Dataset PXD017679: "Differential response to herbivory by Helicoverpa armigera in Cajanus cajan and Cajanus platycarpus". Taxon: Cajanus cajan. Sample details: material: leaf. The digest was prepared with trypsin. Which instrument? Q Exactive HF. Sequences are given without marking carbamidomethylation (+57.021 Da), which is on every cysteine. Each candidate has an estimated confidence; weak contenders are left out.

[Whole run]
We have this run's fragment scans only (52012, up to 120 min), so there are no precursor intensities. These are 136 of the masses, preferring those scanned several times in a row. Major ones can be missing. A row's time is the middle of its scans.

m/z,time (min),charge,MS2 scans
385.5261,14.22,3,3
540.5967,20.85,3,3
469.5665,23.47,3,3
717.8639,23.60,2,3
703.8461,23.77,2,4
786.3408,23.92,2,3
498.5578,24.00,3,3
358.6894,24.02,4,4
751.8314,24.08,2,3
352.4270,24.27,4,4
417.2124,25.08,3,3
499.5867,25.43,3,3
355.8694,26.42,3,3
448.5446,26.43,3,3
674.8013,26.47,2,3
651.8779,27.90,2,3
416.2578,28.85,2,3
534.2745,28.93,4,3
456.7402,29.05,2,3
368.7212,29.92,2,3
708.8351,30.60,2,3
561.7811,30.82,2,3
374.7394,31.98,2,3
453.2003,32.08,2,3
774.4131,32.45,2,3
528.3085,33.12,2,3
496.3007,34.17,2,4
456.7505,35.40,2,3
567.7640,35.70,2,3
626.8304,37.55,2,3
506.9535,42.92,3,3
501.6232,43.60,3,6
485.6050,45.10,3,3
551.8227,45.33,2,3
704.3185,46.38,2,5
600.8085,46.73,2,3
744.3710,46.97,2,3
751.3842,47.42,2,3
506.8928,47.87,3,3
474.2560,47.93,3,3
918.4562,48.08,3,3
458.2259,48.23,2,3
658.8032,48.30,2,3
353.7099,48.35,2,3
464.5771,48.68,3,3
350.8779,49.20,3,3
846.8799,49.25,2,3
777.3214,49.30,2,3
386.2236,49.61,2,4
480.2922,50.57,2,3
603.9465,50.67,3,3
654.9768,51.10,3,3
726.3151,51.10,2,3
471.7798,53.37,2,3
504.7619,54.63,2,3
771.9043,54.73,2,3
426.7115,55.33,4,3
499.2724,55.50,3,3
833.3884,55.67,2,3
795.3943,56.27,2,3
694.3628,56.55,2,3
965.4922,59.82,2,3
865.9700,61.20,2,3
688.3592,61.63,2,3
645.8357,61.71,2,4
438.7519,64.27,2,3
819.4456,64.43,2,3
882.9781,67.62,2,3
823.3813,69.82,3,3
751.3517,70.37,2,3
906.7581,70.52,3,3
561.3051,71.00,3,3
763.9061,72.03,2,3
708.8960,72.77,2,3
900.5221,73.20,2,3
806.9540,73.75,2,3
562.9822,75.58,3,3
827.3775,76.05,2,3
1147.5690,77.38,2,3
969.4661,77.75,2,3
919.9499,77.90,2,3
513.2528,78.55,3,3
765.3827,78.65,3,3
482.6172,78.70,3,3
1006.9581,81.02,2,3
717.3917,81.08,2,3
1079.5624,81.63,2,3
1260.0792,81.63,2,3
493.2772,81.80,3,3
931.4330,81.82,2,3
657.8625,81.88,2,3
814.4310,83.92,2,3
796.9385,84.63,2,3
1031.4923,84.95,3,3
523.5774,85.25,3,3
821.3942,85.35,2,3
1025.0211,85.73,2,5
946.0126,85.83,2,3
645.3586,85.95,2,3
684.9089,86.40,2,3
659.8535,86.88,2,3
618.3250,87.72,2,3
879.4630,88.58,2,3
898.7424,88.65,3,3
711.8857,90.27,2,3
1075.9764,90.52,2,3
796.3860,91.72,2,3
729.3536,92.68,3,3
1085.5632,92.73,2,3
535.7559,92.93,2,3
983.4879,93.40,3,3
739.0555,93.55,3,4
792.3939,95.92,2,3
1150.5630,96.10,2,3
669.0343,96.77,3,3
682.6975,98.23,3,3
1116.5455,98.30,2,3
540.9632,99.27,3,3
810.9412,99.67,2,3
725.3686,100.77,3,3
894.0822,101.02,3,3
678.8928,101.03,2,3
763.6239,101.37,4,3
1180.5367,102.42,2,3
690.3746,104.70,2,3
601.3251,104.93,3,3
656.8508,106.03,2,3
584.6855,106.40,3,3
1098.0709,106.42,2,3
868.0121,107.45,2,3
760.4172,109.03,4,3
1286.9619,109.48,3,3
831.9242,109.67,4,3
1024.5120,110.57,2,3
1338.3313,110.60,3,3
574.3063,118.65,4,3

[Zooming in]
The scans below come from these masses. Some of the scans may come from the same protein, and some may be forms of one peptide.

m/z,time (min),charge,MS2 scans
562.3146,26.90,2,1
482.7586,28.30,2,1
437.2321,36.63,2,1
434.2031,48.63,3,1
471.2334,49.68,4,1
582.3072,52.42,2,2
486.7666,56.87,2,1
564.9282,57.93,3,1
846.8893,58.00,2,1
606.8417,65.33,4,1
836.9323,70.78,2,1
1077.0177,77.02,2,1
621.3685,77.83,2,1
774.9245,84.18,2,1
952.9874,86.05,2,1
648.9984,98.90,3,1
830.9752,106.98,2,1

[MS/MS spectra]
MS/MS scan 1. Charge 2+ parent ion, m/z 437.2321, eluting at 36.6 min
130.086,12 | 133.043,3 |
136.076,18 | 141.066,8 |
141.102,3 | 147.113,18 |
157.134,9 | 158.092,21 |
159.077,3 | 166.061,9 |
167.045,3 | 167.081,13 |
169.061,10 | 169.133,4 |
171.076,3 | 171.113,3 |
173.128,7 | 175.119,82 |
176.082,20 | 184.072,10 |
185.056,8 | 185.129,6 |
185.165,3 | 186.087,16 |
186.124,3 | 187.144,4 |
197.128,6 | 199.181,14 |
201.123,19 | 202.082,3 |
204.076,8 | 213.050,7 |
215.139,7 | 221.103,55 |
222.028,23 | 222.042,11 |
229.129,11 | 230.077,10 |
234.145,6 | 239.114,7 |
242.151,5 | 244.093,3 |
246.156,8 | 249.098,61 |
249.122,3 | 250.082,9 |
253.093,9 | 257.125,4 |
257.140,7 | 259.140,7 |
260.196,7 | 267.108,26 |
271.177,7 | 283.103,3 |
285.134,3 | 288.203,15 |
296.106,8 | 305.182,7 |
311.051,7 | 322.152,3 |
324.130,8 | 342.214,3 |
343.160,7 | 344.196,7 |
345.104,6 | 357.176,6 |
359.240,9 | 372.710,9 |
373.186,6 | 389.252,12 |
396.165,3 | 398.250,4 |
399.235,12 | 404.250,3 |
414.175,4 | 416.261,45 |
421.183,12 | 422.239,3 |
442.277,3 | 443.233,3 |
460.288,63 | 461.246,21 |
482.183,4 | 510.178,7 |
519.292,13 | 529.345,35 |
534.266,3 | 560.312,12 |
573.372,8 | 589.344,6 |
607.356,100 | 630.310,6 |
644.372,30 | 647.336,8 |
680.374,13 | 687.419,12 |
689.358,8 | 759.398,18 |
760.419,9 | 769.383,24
First choice: EHFTLAR (high, 99%)
From: Methylcrotonoyl-CoA carboxylase subunit alpha (KK1_043989, A0A151QXF8)
Fragment matches:
m/z 607.356: y5
m/z 175.119: y1
m/z 460.288: y4
m/z 249.098: b2-18
m/z 267.108: b2
m/z 158.092: y1-17
m/z 229.129: y2-17
m/z 372.710: y6^2
m/z 359.240: y3
m/z 246.156: y2
m/z 239.114: a2
m/z 589.344: y5-18
m/z 414.175: b3
m/z 342.214: y3-17
m/z 442.277: y4-18
m/z 396.165: b3-18

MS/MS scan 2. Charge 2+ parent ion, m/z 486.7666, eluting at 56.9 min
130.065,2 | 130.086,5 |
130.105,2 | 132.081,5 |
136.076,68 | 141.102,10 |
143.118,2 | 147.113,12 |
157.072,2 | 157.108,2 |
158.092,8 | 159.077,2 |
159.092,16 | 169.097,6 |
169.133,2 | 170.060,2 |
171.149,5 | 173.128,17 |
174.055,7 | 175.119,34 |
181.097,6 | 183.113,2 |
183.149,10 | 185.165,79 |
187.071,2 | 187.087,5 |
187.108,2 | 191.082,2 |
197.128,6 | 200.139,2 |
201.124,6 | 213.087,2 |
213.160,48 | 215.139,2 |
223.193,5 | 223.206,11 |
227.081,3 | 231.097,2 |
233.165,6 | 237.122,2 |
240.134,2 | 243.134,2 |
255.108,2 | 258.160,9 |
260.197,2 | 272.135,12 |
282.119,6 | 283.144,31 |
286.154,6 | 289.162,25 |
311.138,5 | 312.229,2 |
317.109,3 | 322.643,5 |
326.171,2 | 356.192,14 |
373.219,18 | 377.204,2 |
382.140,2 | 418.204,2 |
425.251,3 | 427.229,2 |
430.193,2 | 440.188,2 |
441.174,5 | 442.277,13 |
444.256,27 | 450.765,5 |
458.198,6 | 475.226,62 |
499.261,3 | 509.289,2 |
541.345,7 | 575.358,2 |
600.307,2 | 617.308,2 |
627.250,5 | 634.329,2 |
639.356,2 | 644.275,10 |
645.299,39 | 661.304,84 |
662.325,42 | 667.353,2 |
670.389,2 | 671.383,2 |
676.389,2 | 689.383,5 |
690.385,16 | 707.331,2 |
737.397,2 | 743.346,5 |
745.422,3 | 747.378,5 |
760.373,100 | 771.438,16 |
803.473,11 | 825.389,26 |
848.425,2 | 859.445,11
First choice: LVVWGENR (high, 99%)
From: Methylcrotonoyl-CoA carboxylase subunit alpha (KK1_043989, A0A151QXF8)
Fragment matches:
m/z 760.373: y6
m/z 661.304: y5
m/z 185.165: a2
m/z 475.226: y4
m/z 213.160: b2
m/z 175.119: y1
m/z 289.162: y2
m/z 159.092: W immonium
m/z 272.135: y2-17
m/z 859.445: y7
m/z 644.275: y5-17
m/z 258.160: int(VW-28)
m/z 158.092: y1-17
m/z 286.154: int(VW)
m/z 458.198: y4-17
m/z 322.643: y5-17^2
m/z 743.346: y6-17
m/z 418.204: y3
m/z 312.229: b3
m/z 159.077: int(GE-28)
m/z 157.108: y1-18
m/z 187.071: int(GE)

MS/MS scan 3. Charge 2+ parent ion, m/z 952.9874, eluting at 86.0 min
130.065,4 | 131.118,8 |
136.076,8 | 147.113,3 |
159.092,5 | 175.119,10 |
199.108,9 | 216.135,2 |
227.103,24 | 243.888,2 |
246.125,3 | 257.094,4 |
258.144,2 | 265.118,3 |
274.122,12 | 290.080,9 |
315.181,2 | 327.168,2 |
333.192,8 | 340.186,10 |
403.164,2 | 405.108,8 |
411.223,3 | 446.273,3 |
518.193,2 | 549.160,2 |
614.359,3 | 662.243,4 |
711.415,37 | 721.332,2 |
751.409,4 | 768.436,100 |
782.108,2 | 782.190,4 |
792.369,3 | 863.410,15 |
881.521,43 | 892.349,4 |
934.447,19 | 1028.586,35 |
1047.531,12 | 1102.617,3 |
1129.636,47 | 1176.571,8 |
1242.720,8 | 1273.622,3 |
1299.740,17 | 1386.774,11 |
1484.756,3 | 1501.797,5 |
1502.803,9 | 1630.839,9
First choice: LCEDSGLTFIGPPASAIR isolated at M+1 (high, 99%)
From: Methylcrotonoyl-CoA carboxylase subunit alpha (KK1_043989, A0A151QXF8)
Fragment matches:
m/z 768.436: y8
m/z 1129.636: y11
m/z 881.521: y9
m/z 711.415: y7
m/z 1028.586: y10
m/z 1299.740: y13
m/z 274.122: b2
m/z 1386.774: y14
m/z 175.119: y1
m/z 1630.839: y16
m/z 290.080: int(CE)
m/z 1502.803: y15 iso1
m/z 405.108: int(CED)
m/z 1242.720: y12
m/z 1501.797: y15
m/z 662.243: b6
m/z 751.409: y15^2
m/z 246.125: a2
m/z 446.273: y4
m/z 614.359: y6
m/z 403.164: b3
m/z 518.193: b4
m/z 327.168: int(PASA)
m/z 258.144: int(SGL)

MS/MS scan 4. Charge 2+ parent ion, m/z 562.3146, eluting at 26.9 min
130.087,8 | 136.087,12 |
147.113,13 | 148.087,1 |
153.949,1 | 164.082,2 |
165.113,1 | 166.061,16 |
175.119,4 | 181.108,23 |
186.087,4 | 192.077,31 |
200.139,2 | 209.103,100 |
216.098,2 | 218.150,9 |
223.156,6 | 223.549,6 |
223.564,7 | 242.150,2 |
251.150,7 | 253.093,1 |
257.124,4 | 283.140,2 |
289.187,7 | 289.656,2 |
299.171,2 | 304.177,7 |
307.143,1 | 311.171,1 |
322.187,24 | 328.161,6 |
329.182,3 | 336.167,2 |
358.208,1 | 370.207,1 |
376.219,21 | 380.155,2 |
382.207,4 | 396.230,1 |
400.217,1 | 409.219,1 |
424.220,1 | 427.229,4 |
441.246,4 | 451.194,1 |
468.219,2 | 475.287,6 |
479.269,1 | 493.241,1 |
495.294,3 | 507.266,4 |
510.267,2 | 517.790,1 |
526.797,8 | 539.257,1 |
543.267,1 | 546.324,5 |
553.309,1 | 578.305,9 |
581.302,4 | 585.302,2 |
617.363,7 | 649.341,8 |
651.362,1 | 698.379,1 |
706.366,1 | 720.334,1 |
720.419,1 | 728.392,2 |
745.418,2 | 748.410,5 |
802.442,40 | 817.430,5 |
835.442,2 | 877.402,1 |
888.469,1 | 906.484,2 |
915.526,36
First choice: AHLGQAAVSAAK (high, 99%)
From: Methylcrotonoyl-CoA carboxylase subunit alpha (KK1_043989, A0A151QXF8)
Fragment matches:
m/z 209.103: b2
m/z 802.442: y9
m/z 915.526: y10
m/z 322.187: b3
m/z 181.108: a2
m/z 376.219: y4
m/z 147.113: y1
m/z 218.150: y2
m/z 578.305: b6
m/z 526.797: y11^2
m/z 130.087: y1-17
m/z 649.341: b7
m/z 251.150: int(HL)
m/z 617.363: y7
m/z 304.177: b3-18
m/z 289.187: y3
m/z 475.287: y5
m/z 328.161: int(GQAA)
m/z 223.156: int(HL-28)
m/z 748.410: b8
m/z 546.324: y6
m/z 817.430: b9-18
m/z 507.266: b5
m/z 186.087: int(GQ)
m/z 257.124: int(GQA)
m/z 329.182: int(AAVS)
m/z 242.150: int(AAV)
m/z 835.442: b9
m/z 299.171: int(LGQ)
m/z 728.392: y8-17
m/z 289.656: b6^2
m/z 745.418: y8
m/z 906.484: b10
m/z 200.139: y2-18
m/z 888.469: b10-18
m/z 370.207: int(LGQA)
m/z 553.309: parent-18^2
m/z 409.219: b9-18^2
m/z 479.269: a5
m/z 720.419: a8
m/z 358.208: y4-18
m/z 517.790: y11-18^2

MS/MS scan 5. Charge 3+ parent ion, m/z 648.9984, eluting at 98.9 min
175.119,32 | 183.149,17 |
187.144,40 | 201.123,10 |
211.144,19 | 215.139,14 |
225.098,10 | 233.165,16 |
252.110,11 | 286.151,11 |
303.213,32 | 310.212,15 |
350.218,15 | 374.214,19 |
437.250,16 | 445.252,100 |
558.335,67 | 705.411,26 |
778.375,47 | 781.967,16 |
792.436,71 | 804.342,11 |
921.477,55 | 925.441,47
First choice: IVHSPDEFVESFLAAQR (high, 99%)
From: Methylcrotonoyl-CoA carboxylase subunit alpha (KK1_043989, A0A151QXF8)
Fragment matches:
m/z 445.252: y4
m/z 792.436: y7
m/z 558.335: y5
m/z 921.477: y8
m/z 778.375: b7
m/z 925.441: b8
m/z 175.119: y1
m/z 705.411: y6
m/z 374.214: y3
m/z 437.250: b4
m/z 350.218: b3
m/z 286.151: y2-17
m/z 225.098: int(HS)

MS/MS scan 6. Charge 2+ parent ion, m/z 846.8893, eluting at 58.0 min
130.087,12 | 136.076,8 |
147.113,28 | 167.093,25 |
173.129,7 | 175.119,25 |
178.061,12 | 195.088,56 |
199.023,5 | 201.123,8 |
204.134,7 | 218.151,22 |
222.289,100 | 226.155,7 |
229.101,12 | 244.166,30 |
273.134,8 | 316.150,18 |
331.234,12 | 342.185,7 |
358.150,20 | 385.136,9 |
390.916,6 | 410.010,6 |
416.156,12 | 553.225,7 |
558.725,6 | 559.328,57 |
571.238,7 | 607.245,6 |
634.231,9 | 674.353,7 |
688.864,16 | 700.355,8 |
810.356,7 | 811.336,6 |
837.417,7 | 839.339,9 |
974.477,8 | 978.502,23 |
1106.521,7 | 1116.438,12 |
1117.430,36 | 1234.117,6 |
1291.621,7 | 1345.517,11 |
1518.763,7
First choice: QGDTVSMHYDPMIAK (high, 99%)
From: Methylcrotonoyl-CoA carboxylase subunit alpha (KK1_043989, A0A151QXF8)
Fragment matches:
m/z 559.328: y5
m/z 1117.430: b10-17
m/z 147.113: y1
m/z 218.151: y2
m/z 316.150: int(DTV)
m/z 130.087: y1-17
m/z 1116.438: b10-18
m/z 331.234: y3
m/z 416.156: int(HYD)
m/z 1345.517: b12-17
m/z 385.136: b4-17
m/z 839.339: b8-17
m/z 974.477: y8
m/z 201.123: y2-17
m/z 136.076: Y immonium
m/z 342.185: int(PMI)
m/z 837.417: y7
m/z 674.353: y6
m/z 1291.621: y11
m/z 571.238: b6-17
m/z 558.725: b10-18^2

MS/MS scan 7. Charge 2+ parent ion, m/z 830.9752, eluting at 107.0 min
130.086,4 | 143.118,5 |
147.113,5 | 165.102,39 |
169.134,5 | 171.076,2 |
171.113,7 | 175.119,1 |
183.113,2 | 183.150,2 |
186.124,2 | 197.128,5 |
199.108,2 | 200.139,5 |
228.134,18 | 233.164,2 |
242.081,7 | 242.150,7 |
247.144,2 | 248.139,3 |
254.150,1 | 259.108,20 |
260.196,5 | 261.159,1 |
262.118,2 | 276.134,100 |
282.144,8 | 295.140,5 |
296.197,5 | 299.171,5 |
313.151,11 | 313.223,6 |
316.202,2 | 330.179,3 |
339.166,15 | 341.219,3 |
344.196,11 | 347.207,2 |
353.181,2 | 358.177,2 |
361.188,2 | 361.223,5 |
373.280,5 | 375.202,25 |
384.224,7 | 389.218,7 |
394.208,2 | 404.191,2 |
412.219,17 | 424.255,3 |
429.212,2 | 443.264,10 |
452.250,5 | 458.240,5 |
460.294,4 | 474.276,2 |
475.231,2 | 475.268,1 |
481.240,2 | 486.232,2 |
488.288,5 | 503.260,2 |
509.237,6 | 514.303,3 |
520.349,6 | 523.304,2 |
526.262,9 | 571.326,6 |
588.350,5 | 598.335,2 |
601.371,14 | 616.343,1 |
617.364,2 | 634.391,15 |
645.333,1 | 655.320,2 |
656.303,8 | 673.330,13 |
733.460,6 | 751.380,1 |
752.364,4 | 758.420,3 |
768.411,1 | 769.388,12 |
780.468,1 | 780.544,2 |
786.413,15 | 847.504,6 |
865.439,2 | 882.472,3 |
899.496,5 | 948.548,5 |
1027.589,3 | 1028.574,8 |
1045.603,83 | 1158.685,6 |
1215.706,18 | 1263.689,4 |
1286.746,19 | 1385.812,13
First choice: FQVAGLPTNVNFLLK (high, 99%)
From: Methylcrotonoyl-CoA carboxylase subunit alpha (KK1_043989, A0A151QXF8)
Fragment matches:
m/z 276.134: b2
m/z 1045.603: y9
m/z 375.202: b3
m/z 259.108: b2-17
m/z 1286.746: y12
m/z 1215.706: y11
m/z 228.134: int(QV)
m/z 412.219: int(PTNV)
m/z 634.391: y5
m/z 673.330: int(PTNVNF)
m/z 1385.812: y13
m/z 313.151: int(PTN)
m/z 526.262: int(PTNVN)
m/z 1028.574: y9-17
m/z 242.150: int(AGL)
m/z 171.113: int(VA)
m/z 847.504: y7
m/z 520.349: y4
m/z 1158.685: y10
m/z 733.460: y6
m/z 488.288: int(NFLL)
m/z 588.350: a6
m/z 260.196: y2
m/z 299.171: int(QVA)
m/z 147.113: y1
m/z 200.139: int(QV-28)
m/z 373.280: y3
m/z 143.118: int(VA-28)
m/z 948.548: y8
m/z 295.140: int(PTN-18)
m/z 130.086: y1-17
m/z 424.255: y7^2
m/z 514.303: y9-18^2
m/z 248.139: a2
m/z 341.219: int(VAGL)
m/z 1027.589: y9-18
m/z 358.177: b3-17
m/z 523.304: y9^2
m/z 233.164: int(FL-28)
m/z 347.207: a3
m/z 262.118: int(NF)
m/z 199.108: int(PT)
m/z 503.260: b5
m/z 617.364: y5-17
m/z 475.231: int(NVNF)
m/z 598.335: b6-18
m/z 361.188: int(VNF)
m/z 429.212: b4-17
m/z 486.232: b5-17
m/z 261.159: int(FL)
m/z 475.268: a5
m/z 616.343: b6

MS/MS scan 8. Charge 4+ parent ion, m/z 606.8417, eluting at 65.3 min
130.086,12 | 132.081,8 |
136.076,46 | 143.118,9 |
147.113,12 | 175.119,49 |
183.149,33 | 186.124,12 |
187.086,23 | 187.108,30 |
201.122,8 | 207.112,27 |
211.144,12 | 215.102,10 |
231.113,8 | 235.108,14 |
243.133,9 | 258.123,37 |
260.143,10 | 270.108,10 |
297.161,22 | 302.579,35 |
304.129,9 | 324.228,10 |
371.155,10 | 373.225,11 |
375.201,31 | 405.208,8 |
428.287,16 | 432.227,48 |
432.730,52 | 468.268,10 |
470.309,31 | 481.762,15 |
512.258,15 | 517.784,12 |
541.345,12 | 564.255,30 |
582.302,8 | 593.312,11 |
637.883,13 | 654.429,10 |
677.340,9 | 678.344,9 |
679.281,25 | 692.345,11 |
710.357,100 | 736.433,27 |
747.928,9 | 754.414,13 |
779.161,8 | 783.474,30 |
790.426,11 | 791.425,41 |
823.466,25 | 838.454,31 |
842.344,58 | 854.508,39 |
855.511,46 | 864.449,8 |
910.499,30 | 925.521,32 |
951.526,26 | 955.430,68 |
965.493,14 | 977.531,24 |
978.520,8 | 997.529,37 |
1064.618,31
First choice: MKLEADKIGYPILIKPTHGGGGK isolated at M+1 (high, 99%)
From: Methylcrotonoyl-CoA carboxylase subunit alpha (KK1_043989, A0A151QXF8)
Fragment matches:
m/z 710.357: y8
m/z 136.076: Y immonium
m/z 838.454: y9
m/z 1064.618: y11
m/z 375.201: y5
m/z 187.108: y2-17
m/z 951.526: y10
m/z 512.258: y6
m/z 637.883: y13^2
m/z 186.124: y2-18
m/z 130.086: y1-17
m/z 147.113: y1
m/z 692.345: y8-18
m/z 373.225: b3
m/z 324.228: int(PIL)
m/z 260.143: b2
m/z 747.928: y15^2

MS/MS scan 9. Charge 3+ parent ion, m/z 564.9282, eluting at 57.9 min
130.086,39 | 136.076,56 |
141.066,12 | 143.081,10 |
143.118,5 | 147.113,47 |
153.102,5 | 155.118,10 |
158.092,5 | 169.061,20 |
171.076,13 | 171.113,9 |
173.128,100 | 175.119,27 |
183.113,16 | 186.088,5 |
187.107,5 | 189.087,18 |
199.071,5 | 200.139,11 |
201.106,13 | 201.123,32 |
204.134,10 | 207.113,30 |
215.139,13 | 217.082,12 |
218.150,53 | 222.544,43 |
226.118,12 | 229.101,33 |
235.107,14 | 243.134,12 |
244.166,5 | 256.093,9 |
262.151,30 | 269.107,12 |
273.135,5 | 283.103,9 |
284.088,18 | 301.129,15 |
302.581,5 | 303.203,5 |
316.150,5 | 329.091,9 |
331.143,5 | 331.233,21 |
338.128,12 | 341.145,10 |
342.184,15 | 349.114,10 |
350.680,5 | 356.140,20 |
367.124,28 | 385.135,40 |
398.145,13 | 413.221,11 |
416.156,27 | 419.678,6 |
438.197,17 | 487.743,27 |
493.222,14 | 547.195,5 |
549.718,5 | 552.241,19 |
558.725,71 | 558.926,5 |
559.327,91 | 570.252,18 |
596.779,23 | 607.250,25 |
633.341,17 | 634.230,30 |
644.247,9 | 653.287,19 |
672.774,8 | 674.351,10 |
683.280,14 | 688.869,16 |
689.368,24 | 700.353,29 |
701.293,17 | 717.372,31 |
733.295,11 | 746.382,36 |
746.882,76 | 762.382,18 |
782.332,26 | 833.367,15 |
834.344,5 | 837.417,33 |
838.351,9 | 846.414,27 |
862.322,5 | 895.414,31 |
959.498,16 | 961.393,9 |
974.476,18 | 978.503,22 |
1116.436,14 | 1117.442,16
The same neutral mass as scan 6, at another charge and at about the same time. Recurring here: scan 6's y1, y2, y3, y5, y6, y7 and y8.
First choice: QGDTVSMHYDPMIAK (high, 99%)
From: Methylcrotonoyl-CoA carboxylase subunit alpha (KK1_043989, A0A151QXF8)
Fragment matches:
m/z 559.327: y5
m/z 558.725: b10-18^2
m/z 136.076: Y immonium
m/z 218.150: y2
m/z 147.113: y1
m/z 385.135: b4-17
m/z 130.086: y1-17
m/z 837.417: y7
m/z 201.123: y2-17
m/z 416.156: int(HYD)
m/z 487.743: y8^2
m/z 607.250: b11-18^2
m/z 596.779: y10^2
m/z 331.233: y3
m/z 169.061: b2-17
m/z 356.140: int(SMH)
m/z 284.088: b3-17
m/z 570.252: b6-18
m/z 974.476: y8
m/z 701.293: b7-18
m/z 1117.442: b10-18 iso1
m/z 342.184: int(PMI)
m/z 1116.436: b10-18
m/z 338.128: int(SMH-18)
m/z 200.139: y2-18
m/z 413.221: int(PMIA)
m/z 674.351: y6
m/z 838.351: b8-18
m/z 283.103: b3-18
m/z 672.774: b12-18^2
m/z 419.678: b8-18^2
m/z 316.150: int(DTV)
m/z 158.092: a2
m/z 547.195: int(MHYD)
m/z 558.926: parent-18^3
m/z 186.088: b2

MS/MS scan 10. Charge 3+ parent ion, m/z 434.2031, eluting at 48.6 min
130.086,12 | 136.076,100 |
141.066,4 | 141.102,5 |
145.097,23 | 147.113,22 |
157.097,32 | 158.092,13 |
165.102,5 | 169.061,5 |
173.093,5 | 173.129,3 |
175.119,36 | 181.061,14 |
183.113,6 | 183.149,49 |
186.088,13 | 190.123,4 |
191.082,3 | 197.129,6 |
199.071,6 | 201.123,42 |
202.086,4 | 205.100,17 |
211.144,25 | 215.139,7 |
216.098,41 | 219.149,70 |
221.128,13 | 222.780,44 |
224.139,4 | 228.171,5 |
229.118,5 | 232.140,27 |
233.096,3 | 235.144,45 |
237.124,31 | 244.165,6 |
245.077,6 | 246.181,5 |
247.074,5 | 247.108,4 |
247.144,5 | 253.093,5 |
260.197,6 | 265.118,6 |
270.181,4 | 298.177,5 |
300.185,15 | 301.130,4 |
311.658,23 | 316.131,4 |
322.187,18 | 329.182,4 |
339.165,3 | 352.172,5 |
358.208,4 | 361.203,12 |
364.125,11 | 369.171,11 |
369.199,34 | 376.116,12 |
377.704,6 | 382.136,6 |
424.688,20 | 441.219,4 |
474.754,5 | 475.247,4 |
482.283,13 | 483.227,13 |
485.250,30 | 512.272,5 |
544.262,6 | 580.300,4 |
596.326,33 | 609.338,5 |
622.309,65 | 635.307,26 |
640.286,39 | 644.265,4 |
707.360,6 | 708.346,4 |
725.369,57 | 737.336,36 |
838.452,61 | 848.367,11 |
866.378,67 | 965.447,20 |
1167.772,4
First choice: ATYVEDHYFR (high, 99%)
From: Methylcrotonoyl-CoA carboxylase subunit alpha (KK1_043989, A0A151QXF8)
Fragment matches:
m/z 136.076: Y immonium
m/z 866.378: y6
m/z 622.309: y4
m/z 737.336: y5
m/z 175.119: y1
m/z 485.250: y3
m/z 145.097: a2
m/z 311.658: y4^2
m/z 965.447: y7
m/z 424.688: y6-18^2
m/z 322.187: y2
m/z 483.227: y7^2
m/z 158.092: y1-17
m/z 364.125: int(EDH-18)
m/z 369.171: y5^2
m/z 848.367: y6-18
m/z 382.136: int(EDH)
m/z 173.093: b2
Probable co-eluting peptide: FVSQLENLHGR, 3+, precursor 433.90. Ions: y2 232.140, b2 247.144, y3 369.199, y4 482.283, y5 596.326, y6 725.369, y7 838.452

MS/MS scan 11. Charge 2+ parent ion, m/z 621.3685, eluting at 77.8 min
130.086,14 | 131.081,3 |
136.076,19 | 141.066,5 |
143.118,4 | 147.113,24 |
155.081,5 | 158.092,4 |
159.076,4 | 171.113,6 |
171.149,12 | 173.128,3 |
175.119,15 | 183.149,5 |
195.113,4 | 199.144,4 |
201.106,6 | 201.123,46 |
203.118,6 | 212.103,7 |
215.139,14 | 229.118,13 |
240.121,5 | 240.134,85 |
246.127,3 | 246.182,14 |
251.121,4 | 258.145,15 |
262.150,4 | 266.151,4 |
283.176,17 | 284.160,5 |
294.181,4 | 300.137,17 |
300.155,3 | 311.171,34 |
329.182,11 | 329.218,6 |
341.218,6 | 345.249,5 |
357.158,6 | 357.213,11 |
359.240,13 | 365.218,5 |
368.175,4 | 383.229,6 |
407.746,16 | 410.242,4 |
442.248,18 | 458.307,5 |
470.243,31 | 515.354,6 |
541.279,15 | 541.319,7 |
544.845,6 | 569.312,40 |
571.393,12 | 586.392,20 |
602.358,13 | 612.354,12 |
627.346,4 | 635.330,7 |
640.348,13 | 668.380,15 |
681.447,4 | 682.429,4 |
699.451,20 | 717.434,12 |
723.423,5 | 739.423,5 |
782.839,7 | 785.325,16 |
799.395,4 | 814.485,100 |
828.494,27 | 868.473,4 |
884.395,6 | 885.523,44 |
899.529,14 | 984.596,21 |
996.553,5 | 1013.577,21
First choice: GTVVAPMAGLVVK (high, 99%)
From: Methylcrotonoyl-CoA carboxylase subunit alpha (KK1_043989, A0A151QXF8)
Fragment matches:
m/z 814.485: y8
m/z 240.134: b3-18
m/z 885.523: y9
m/z 569.312: int(PMAGLV)
m/z 470.243: int(PMAGL)
m/z 147.113: y1
m/z 984.596: y10
m/z 586.392: y6
m/z 300.137: int(APM)
m/z 407.746: y8^2
m/z 258.145: b3
m/z 246.182: y2
m/z 130.086: y1-17
m/z 717.434: y7
m/z 357.213: b4
m/z 341.218: int(AGLV)
m/z 357.158: int(PMAG)
m/z 515.354: y5
m/z 329.218: a4
m/z 345.249: y3
m/z 141.066: b2-18
m/z 996.553: b11
m/z 159.076: b2
m/z 410.242: b5-18
m/z 131.081: a2
Probable co-eluting peptide: DINAEQLVALR, 2+, precursor 621.35. Ions: y1 175.119, b2 229.118, y3 359.240, y4 458.307, y5 571.393, y6 699.451, y7 828.494, y8 899.529, y9 1013.577

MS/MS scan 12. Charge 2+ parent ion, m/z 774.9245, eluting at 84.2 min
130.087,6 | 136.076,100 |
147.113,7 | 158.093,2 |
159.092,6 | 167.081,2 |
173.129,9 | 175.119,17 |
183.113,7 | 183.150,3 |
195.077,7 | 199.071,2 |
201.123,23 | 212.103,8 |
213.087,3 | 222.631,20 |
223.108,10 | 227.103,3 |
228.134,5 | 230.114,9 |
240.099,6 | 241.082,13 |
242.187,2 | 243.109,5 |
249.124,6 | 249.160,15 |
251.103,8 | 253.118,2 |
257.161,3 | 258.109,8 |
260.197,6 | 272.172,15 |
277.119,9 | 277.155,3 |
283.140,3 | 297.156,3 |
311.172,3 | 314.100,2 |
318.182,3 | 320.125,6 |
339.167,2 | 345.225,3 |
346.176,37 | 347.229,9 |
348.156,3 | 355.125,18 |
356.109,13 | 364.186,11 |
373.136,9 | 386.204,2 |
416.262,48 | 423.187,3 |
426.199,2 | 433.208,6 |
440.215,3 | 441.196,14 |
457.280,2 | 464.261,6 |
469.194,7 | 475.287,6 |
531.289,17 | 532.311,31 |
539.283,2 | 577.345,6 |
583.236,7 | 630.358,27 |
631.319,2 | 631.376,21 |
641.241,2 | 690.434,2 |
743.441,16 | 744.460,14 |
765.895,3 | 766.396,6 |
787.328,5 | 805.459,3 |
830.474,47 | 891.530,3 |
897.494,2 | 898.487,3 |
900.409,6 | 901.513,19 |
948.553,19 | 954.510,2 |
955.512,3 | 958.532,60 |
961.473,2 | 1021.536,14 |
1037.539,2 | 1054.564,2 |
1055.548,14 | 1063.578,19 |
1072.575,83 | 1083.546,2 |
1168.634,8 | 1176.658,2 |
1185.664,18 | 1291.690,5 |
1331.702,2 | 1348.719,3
First choice: LSYLNGASIVDAAVR (high, 99%)
From: Methylcrotonoyl-CoA carboxylase subunit alpha (KK1_043989, A0A151QXF8)
Fragment matches:
m/z 136.076: Y immonium
m/z 1072.575: y11
m/z 958.532: y10
m/z 416.262: y4
m/z 830.474: y8
m/z 346.176: b3-18
m/z 630.358: y6
m/z 201.123: b2
m/z 901.513: y9
m/z 1185.664: y12
m/z 531.289: y5
m/z 175.119: y1
m/z 743.441: y7
m/z 249.160: int(YL-28)
m/z 1055.548: y11-17
m/z 364.186: b3
m/z 223.108: int(SY-28)
m/z 173.129: a2
m/z 251.103: int(SY)
m/z 258.109: int(DAA)
m/z 1168.634: y12-17
m/z 183.113: b2-18
m/z 243.109: int(NGA)
m/z 228.134: int(LN)
m/z 257.161: y2-17
m/z 1348.719: y13
m/z 345.225: y3
m/z 277.155: int(YL)
m/z 1331.702: y13-17
m/z 1054.564: y11-18
m/z 158.093: y1-17

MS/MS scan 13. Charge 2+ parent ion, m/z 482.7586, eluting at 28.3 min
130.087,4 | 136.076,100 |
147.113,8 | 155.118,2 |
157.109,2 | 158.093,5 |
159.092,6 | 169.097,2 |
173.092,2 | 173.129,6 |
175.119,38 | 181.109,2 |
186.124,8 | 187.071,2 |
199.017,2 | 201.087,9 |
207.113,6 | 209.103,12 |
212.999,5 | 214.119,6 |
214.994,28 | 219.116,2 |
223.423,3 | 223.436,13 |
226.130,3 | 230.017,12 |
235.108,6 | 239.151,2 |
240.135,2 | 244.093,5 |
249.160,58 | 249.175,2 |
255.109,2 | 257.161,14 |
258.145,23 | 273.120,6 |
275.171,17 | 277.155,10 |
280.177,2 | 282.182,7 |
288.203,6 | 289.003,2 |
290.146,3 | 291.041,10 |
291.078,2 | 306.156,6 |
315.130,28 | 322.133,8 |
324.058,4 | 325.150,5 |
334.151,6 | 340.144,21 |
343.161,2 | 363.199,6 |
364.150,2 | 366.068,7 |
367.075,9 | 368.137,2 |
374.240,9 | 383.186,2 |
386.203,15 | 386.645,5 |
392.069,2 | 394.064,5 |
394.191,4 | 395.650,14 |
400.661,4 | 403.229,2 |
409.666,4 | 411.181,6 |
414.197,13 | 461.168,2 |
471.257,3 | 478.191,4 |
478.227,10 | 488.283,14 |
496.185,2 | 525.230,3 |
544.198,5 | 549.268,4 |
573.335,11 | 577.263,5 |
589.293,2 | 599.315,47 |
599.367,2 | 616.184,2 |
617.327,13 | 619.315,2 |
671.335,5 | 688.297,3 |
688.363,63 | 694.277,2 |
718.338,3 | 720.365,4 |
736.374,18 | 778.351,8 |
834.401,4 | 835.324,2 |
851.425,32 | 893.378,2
First choice: IYAENVQK (high, 99%)
From: Methylcrotonoyl-CoA carboxylase subunit alpha (KK1_043989, A0A151QXF8)
Fragment matches:
m/z 136.076: Y immonium
m/z 688.363: y6
m/z 249.160: a2
m/z 599.315: y5-18
m/z 851.425: y7
m/z 315.130: int(AEN)
m/z 258.145: y2-17
m/z 275.171: y2
m/z 488.283: y4
m/z 257.161: y2-18
m/z 414.197: int(AENV)
m/z 617.327: y5
m/z 277.155: b2
m/z 201.087: int(AE)
m/z 374.240: y3
m/z 186.124: int(NV-28)
m/z 147.113: y1
m/z 207.113: int(YA-28)
m/z 214.119: int(NV)
m/z 235.108: int(YA)
m/z 671.335: y6-17
m/z 325.150: int(ENV-18)
m/z 244.093: int(EN)
m/z 130.087: y1-17
m/z 478.191: int(YAEN)
m/z 834.401: y7-17
m/z 471.257: y4-17
m/z 173.092: int(AE-28)
m/z 343.161: int(ENV)
m/z 364.150: int(YAE)

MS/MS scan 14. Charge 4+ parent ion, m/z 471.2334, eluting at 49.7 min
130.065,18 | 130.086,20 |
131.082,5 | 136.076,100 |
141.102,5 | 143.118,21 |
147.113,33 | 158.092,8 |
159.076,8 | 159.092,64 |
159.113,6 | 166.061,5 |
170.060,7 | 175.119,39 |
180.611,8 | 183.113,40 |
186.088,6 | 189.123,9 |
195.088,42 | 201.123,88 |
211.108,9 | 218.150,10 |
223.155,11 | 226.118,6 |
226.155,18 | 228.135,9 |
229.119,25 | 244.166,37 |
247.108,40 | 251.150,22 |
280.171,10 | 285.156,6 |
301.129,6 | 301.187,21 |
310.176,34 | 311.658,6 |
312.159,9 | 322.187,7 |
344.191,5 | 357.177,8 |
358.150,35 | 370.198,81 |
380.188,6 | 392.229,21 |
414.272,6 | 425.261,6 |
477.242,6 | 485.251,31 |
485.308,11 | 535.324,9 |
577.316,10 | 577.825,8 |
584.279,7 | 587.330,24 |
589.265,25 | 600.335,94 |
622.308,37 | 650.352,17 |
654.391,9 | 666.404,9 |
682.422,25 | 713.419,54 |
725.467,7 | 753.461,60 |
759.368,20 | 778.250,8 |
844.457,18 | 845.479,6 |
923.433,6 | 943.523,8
First choice: HIHIWQGSYHHYFR isolated at M+1 (high, 99%)
From: Methylcrotonoyl-CoA carboxylase subunit alpha (KK1_043989, A0A151QXF8)
Fragment matches:
m/z 136.076: Y immonium
m/z 370.198: b3-18
m/z 159.092: W immonium
m/z 175.119: y1
m/z 622.308: y4
m/z 485.251: y3
m/z 589.265: y9-17^2
m/z 251.150: b2
m/z 759.368: y5
m/z 223.155: a2
m/z 312.159: y4^2 iso1
m/z 158.092: y1-17
m/z 322.187: y2
m/z 311.658: y4^2
m/z 380.188: y5^2
m/z 344.191: b5^2

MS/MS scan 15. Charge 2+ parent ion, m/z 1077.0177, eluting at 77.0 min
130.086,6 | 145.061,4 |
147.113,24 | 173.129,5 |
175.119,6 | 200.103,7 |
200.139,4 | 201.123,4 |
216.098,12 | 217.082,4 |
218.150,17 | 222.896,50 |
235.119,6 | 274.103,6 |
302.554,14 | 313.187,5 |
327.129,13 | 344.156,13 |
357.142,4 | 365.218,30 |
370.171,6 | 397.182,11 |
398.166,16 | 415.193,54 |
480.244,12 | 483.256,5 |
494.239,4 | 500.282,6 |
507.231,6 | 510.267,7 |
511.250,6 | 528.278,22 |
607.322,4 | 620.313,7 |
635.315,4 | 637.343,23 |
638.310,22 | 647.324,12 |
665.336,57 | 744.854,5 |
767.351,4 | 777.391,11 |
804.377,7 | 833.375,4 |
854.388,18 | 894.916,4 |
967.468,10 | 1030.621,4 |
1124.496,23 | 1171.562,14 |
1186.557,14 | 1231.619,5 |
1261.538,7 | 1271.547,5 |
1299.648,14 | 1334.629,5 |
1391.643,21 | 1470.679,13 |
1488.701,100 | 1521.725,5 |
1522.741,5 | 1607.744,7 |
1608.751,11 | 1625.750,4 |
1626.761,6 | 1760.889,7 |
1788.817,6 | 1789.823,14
First choice: SGAQAIHPGYGFLSESADFAK (high, 99%)
From: Methylcrotonoyl-CoA carboxylase subunit alpha (KK1_043989, A0A151QXF8)
Fragment matches:
m/z 1488.701: y14
m/z 665.336: b7
m/z 415.193: b5
m/z 365.218: y3
m/z 147.113: y1
m/z 637.343: a7
m/z 528.278: b6
m/z 638.310: y6
m/z 1391.643: y13
m/z 854.388: y8
m/z 218.150: y2
m/z 398.166: b5-17
m/z 1171.562: y11
m/z 1186.557: b12
m/z 1299.648: b13
m/z 1470.679: y14-18
m/z 344.156: b4
m/z 327.129: b4-17
m/z 647.324: b7-18
m/z 480.244: y4
m/z 216.098: b3
m/z 397.182: b5-18
m/z 1608.751: y15-18 iso1
m/z 967.468: y9
m/z 1607.744: y15-18
m/z 200.103: int(AQ)
m/z 804.377: y15-18^2
m/z 510.267: b6-18
m/z 500.282: a6
m/z 130.086: y1-17
m/z 274.103: int(SAD)
m/z 1788.817: b18
m/z 235.119: int(HP)
m/z 1626.761: y15 iso1
m/z 511.250: b6-17
m/z 744.854: y14^2
m/z 313.187: int(QAI)
m/z 1334.629: y12
m/z 635.315: int(PGYGFL)
m/z 1625.750: y15
m/z 145.061: b2
m/z 217.082: int(SE)
m/z 894.916: b18^2
m/z 201.123: y2-17
m/z 767.351: y7
m/z 200.139: y2-18

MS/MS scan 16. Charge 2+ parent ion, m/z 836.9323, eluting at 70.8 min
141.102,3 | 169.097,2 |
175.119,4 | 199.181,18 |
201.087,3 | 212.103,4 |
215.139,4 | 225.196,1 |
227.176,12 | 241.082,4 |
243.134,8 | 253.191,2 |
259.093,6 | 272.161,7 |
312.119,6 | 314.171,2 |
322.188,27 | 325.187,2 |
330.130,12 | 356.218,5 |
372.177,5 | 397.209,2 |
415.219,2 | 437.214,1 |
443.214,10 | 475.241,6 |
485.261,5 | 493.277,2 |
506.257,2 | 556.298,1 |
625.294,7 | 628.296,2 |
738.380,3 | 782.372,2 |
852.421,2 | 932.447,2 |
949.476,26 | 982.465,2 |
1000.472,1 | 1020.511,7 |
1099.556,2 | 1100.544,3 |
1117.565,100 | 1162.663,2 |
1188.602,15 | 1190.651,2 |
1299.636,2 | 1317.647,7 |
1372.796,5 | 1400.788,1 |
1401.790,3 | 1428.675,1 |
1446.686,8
First choice: IIEEAPAPNISTDFR (high, 99%)
From: Methylcrotonoyl-CoA carboxylase subunit alpha (KK1_043989, A0A151QXF8)
Fragment matches:
m/z 1117.565: y10
m/z 322.188: y2
m/z 949.476: y8
m/z 199.181: a2
m/z 1188.602: y11
m/z 330.130: int(EEA)
m/z 227.176: b2
m/z 443.214: int(IEEA)
m/z 1446.686: y13
m/z 1317.647: y12
m/z 1020.511: y9
m/z 625.294: y5
m/z 259.093: int(EE)
m/z 475.241: y8^2
m/z 312.119: int(EEA-18)
m/z 485.261: b4
m/z 356.218: b3
m/z 241.082: int(EE-18)
m/z 175.119: y1
m/z 212.103: int(PN)
m/z 141.102: int(AP-28)
m/z 1100.544: y10-17
m/z 201.087: int(EA)
m/z 738.380: y6
m/z 1299.636: y12-18
m/z 1099.556: y10-18
m/z 325.187: int(PNI)
m/z 932.447: y8-17
m/z 628.296: int(PNISTD)
m/z 852.421: y7
m/z 169.097: int(AP)
m/z 493.277: int(PAPNI)
m/z 1428.675: y13-18
m/z 437.214: y3
m/z 556.298: b5
Probable co-eluting peptide: EIETYHNLLEGGQEDFESSGAGK, 3+, precursor 837.38. Ions: b2 243.134, b3 372.177, y6 506.257, y8 782.372, b8 1000.472

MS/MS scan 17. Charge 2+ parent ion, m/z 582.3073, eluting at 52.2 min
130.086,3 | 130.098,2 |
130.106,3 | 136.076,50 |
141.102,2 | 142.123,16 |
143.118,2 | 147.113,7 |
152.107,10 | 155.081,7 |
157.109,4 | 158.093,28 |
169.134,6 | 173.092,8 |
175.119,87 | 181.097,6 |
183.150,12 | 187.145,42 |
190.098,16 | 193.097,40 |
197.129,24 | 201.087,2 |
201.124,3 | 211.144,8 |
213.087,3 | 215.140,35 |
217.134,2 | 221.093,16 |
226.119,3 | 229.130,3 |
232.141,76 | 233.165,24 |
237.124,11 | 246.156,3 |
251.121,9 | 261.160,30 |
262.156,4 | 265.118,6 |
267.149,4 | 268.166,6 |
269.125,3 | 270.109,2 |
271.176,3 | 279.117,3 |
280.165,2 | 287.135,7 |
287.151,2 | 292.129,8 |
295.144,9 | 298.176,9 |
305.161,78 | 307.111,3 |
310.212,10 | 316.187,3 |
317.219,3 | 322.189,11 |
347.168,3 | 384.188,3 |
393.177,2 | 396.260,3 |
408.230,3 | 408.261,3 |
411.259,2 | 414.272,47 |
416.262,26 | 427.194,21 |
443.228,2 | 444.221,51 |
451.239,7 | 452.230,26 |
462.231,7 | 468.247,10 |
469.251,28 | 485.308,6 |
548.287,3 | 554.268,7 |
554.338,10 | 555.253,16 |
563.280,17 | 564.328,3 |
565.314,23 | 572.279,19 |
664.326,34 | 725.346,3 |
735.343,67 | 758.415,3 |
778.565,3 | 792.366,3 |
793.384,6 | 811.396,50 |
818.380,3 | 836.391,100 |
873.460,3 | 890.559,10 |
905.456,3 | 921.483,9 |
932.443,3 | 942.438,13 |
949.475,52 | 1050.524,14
First choice: LTITYQPDGR (high, 99%)
From: Methylcrotonoyl-CoA carboxylase subunit alpha (KK1_043989, A0A151QXF8)
Fragment matches:
m/z 836.391: y7
m/z 175.119: y1
m/z 232.141: y2
m/z 735.343: y6
m/z 949.475: y8
m/z 444.221: y4
m/z 136.076: Y immonium
m/z 187.145: a2
m/z 215.140: b2
m/z 158.093: y1-17
m/z 197.129: b2-18
m/z 427.194: y4-17
m/z 572.279: y5
m/z 555.253: y5-17
m/z 1050.524: y9
m/z 237.124: int(TY-28)
m/z 310.212: b3-18
m/z 298.176: int(TIT-18)
m/z 292.129: int(YQ)
m/z 554.268: y5-18
m/z 265.118: int(TY)
m/z 157.109: y1-18
m/z 316.187: int(TIT)
m/z 226.119: int(QP)
m/z 347.168: y3
m/z 213.087: int(PD)
m/z 932.443: y8-17
m/z 818.380: y7-18
m/z 270.109: int(PDG)
m/z 393.177: int(TYQ)
m/z 411.259: b4-18
Probable co-eluting peptide: GYMFTTSAER, 2+, precursor 581.76. Ions: b2 221.093, y4 462.231, y5 563.280, y6 664.326, y7 811.396, y8 942.438

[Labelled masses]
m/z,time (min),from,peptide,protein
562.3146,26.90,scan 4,AHLGQAAVSAAK,Methylcrotonoyl-CoA carboxylase subunit alpha (A0A151QXF8)
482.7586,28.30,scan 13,IYAENVQK,Methylcrotonoyl-CoA carboxylase subunit alpha (A0A151QXF8)
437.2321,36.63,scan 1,EHFTLAR,Methylcrotonoyl-CoA carboxylase subunit alpha (A0A151QXF8)
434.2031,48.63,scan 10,ATYVEDHYFR,Methylcrotonoyl-CoA carboxylase subunit alpha (A0A151QXF8)
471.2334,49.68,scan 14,HIHIWQGSYHHYFR isolated at M+1,Methylcrotonoyl-CoA carboxylase subunit alpha (A0A151QXF8)
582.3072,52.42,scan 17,LTITYQPDGR,Methylcrotonoyl-CoA carboxylase subunit alpha (A0A151QXF8)
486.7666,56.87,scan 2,LVVWGENR,Methylcrotonoyl-CoA carboxylase subunit alpha (A0A151QXF8)
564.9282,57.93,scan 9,QGDTVSMHYDPMIAK,Methylcrotonoyl-CoA carboxylase subunit alpha (A0A151QXF8)
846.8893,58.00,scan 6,QGDTVSMHYDPMIAK,Methylcrotonoyl-CoA carboxylase subunit alpha (A0A151QXF8)
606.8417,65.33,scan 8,MKLEADKIGYPILIKPTHGGGGK isolated at M+1,Methylcrotonoyl-CoA carboxylase subunit alpha (A0A151QXF8)
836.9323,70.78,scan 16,IIEEAPAPNISTDFR,Methylcrotonoyl-CoA carboxylase subunit alpha (A0A151QXF8)
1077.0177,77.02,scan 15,SGAQAIHPGYGFLSESADFAK,Methylcrotonoyl-CoA carboxylase subunit alpha (A0A151QXF8)
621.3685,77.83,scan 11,GTVVAPMAGLVVK,Methylcrotonoyl-CoA carboxylase subunit alpha (A0A151QXF8)
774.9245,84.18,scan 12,LSYLNGASIVDAAVR,Methylcrotonoyl-CoA carboxylase subunit alpha (A0A151QXF8)
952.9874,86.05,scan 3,LCEDSGLTFIGPPASAIR isolated at M+1,Methylcrotonoyl-CoA carboxylase subunit alpha (A0A151QXF8)
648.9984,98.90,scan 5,IVHSPDEFVESFLAAQR,Methylcrotonoyl-CoA carboxylase subunit alpha (A0A151QXF8)
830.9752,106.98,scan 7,FQVAGLPTNVNFLLK,Methylcrotonoyl-CoA carboxylase subunit alpha (A0A151QXF8)

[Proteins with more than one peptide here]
- Scans 1, 2, 3, 4, 5, 6, 7, 8, 9, 10, 11, 12, 13, 14, 15, 16 and 17: 16 peptides of Methylcrotonoyl-CoA carboxylase subunit alpha (KK1_043989, A0A151QXF8). These scans cover residues 90-143, 176-198, 202-218, 270-296, 372-379, 407-429, 443-457, 513-519, 565-574, 591-600, 622-635 and 662-674 of its 732 residues.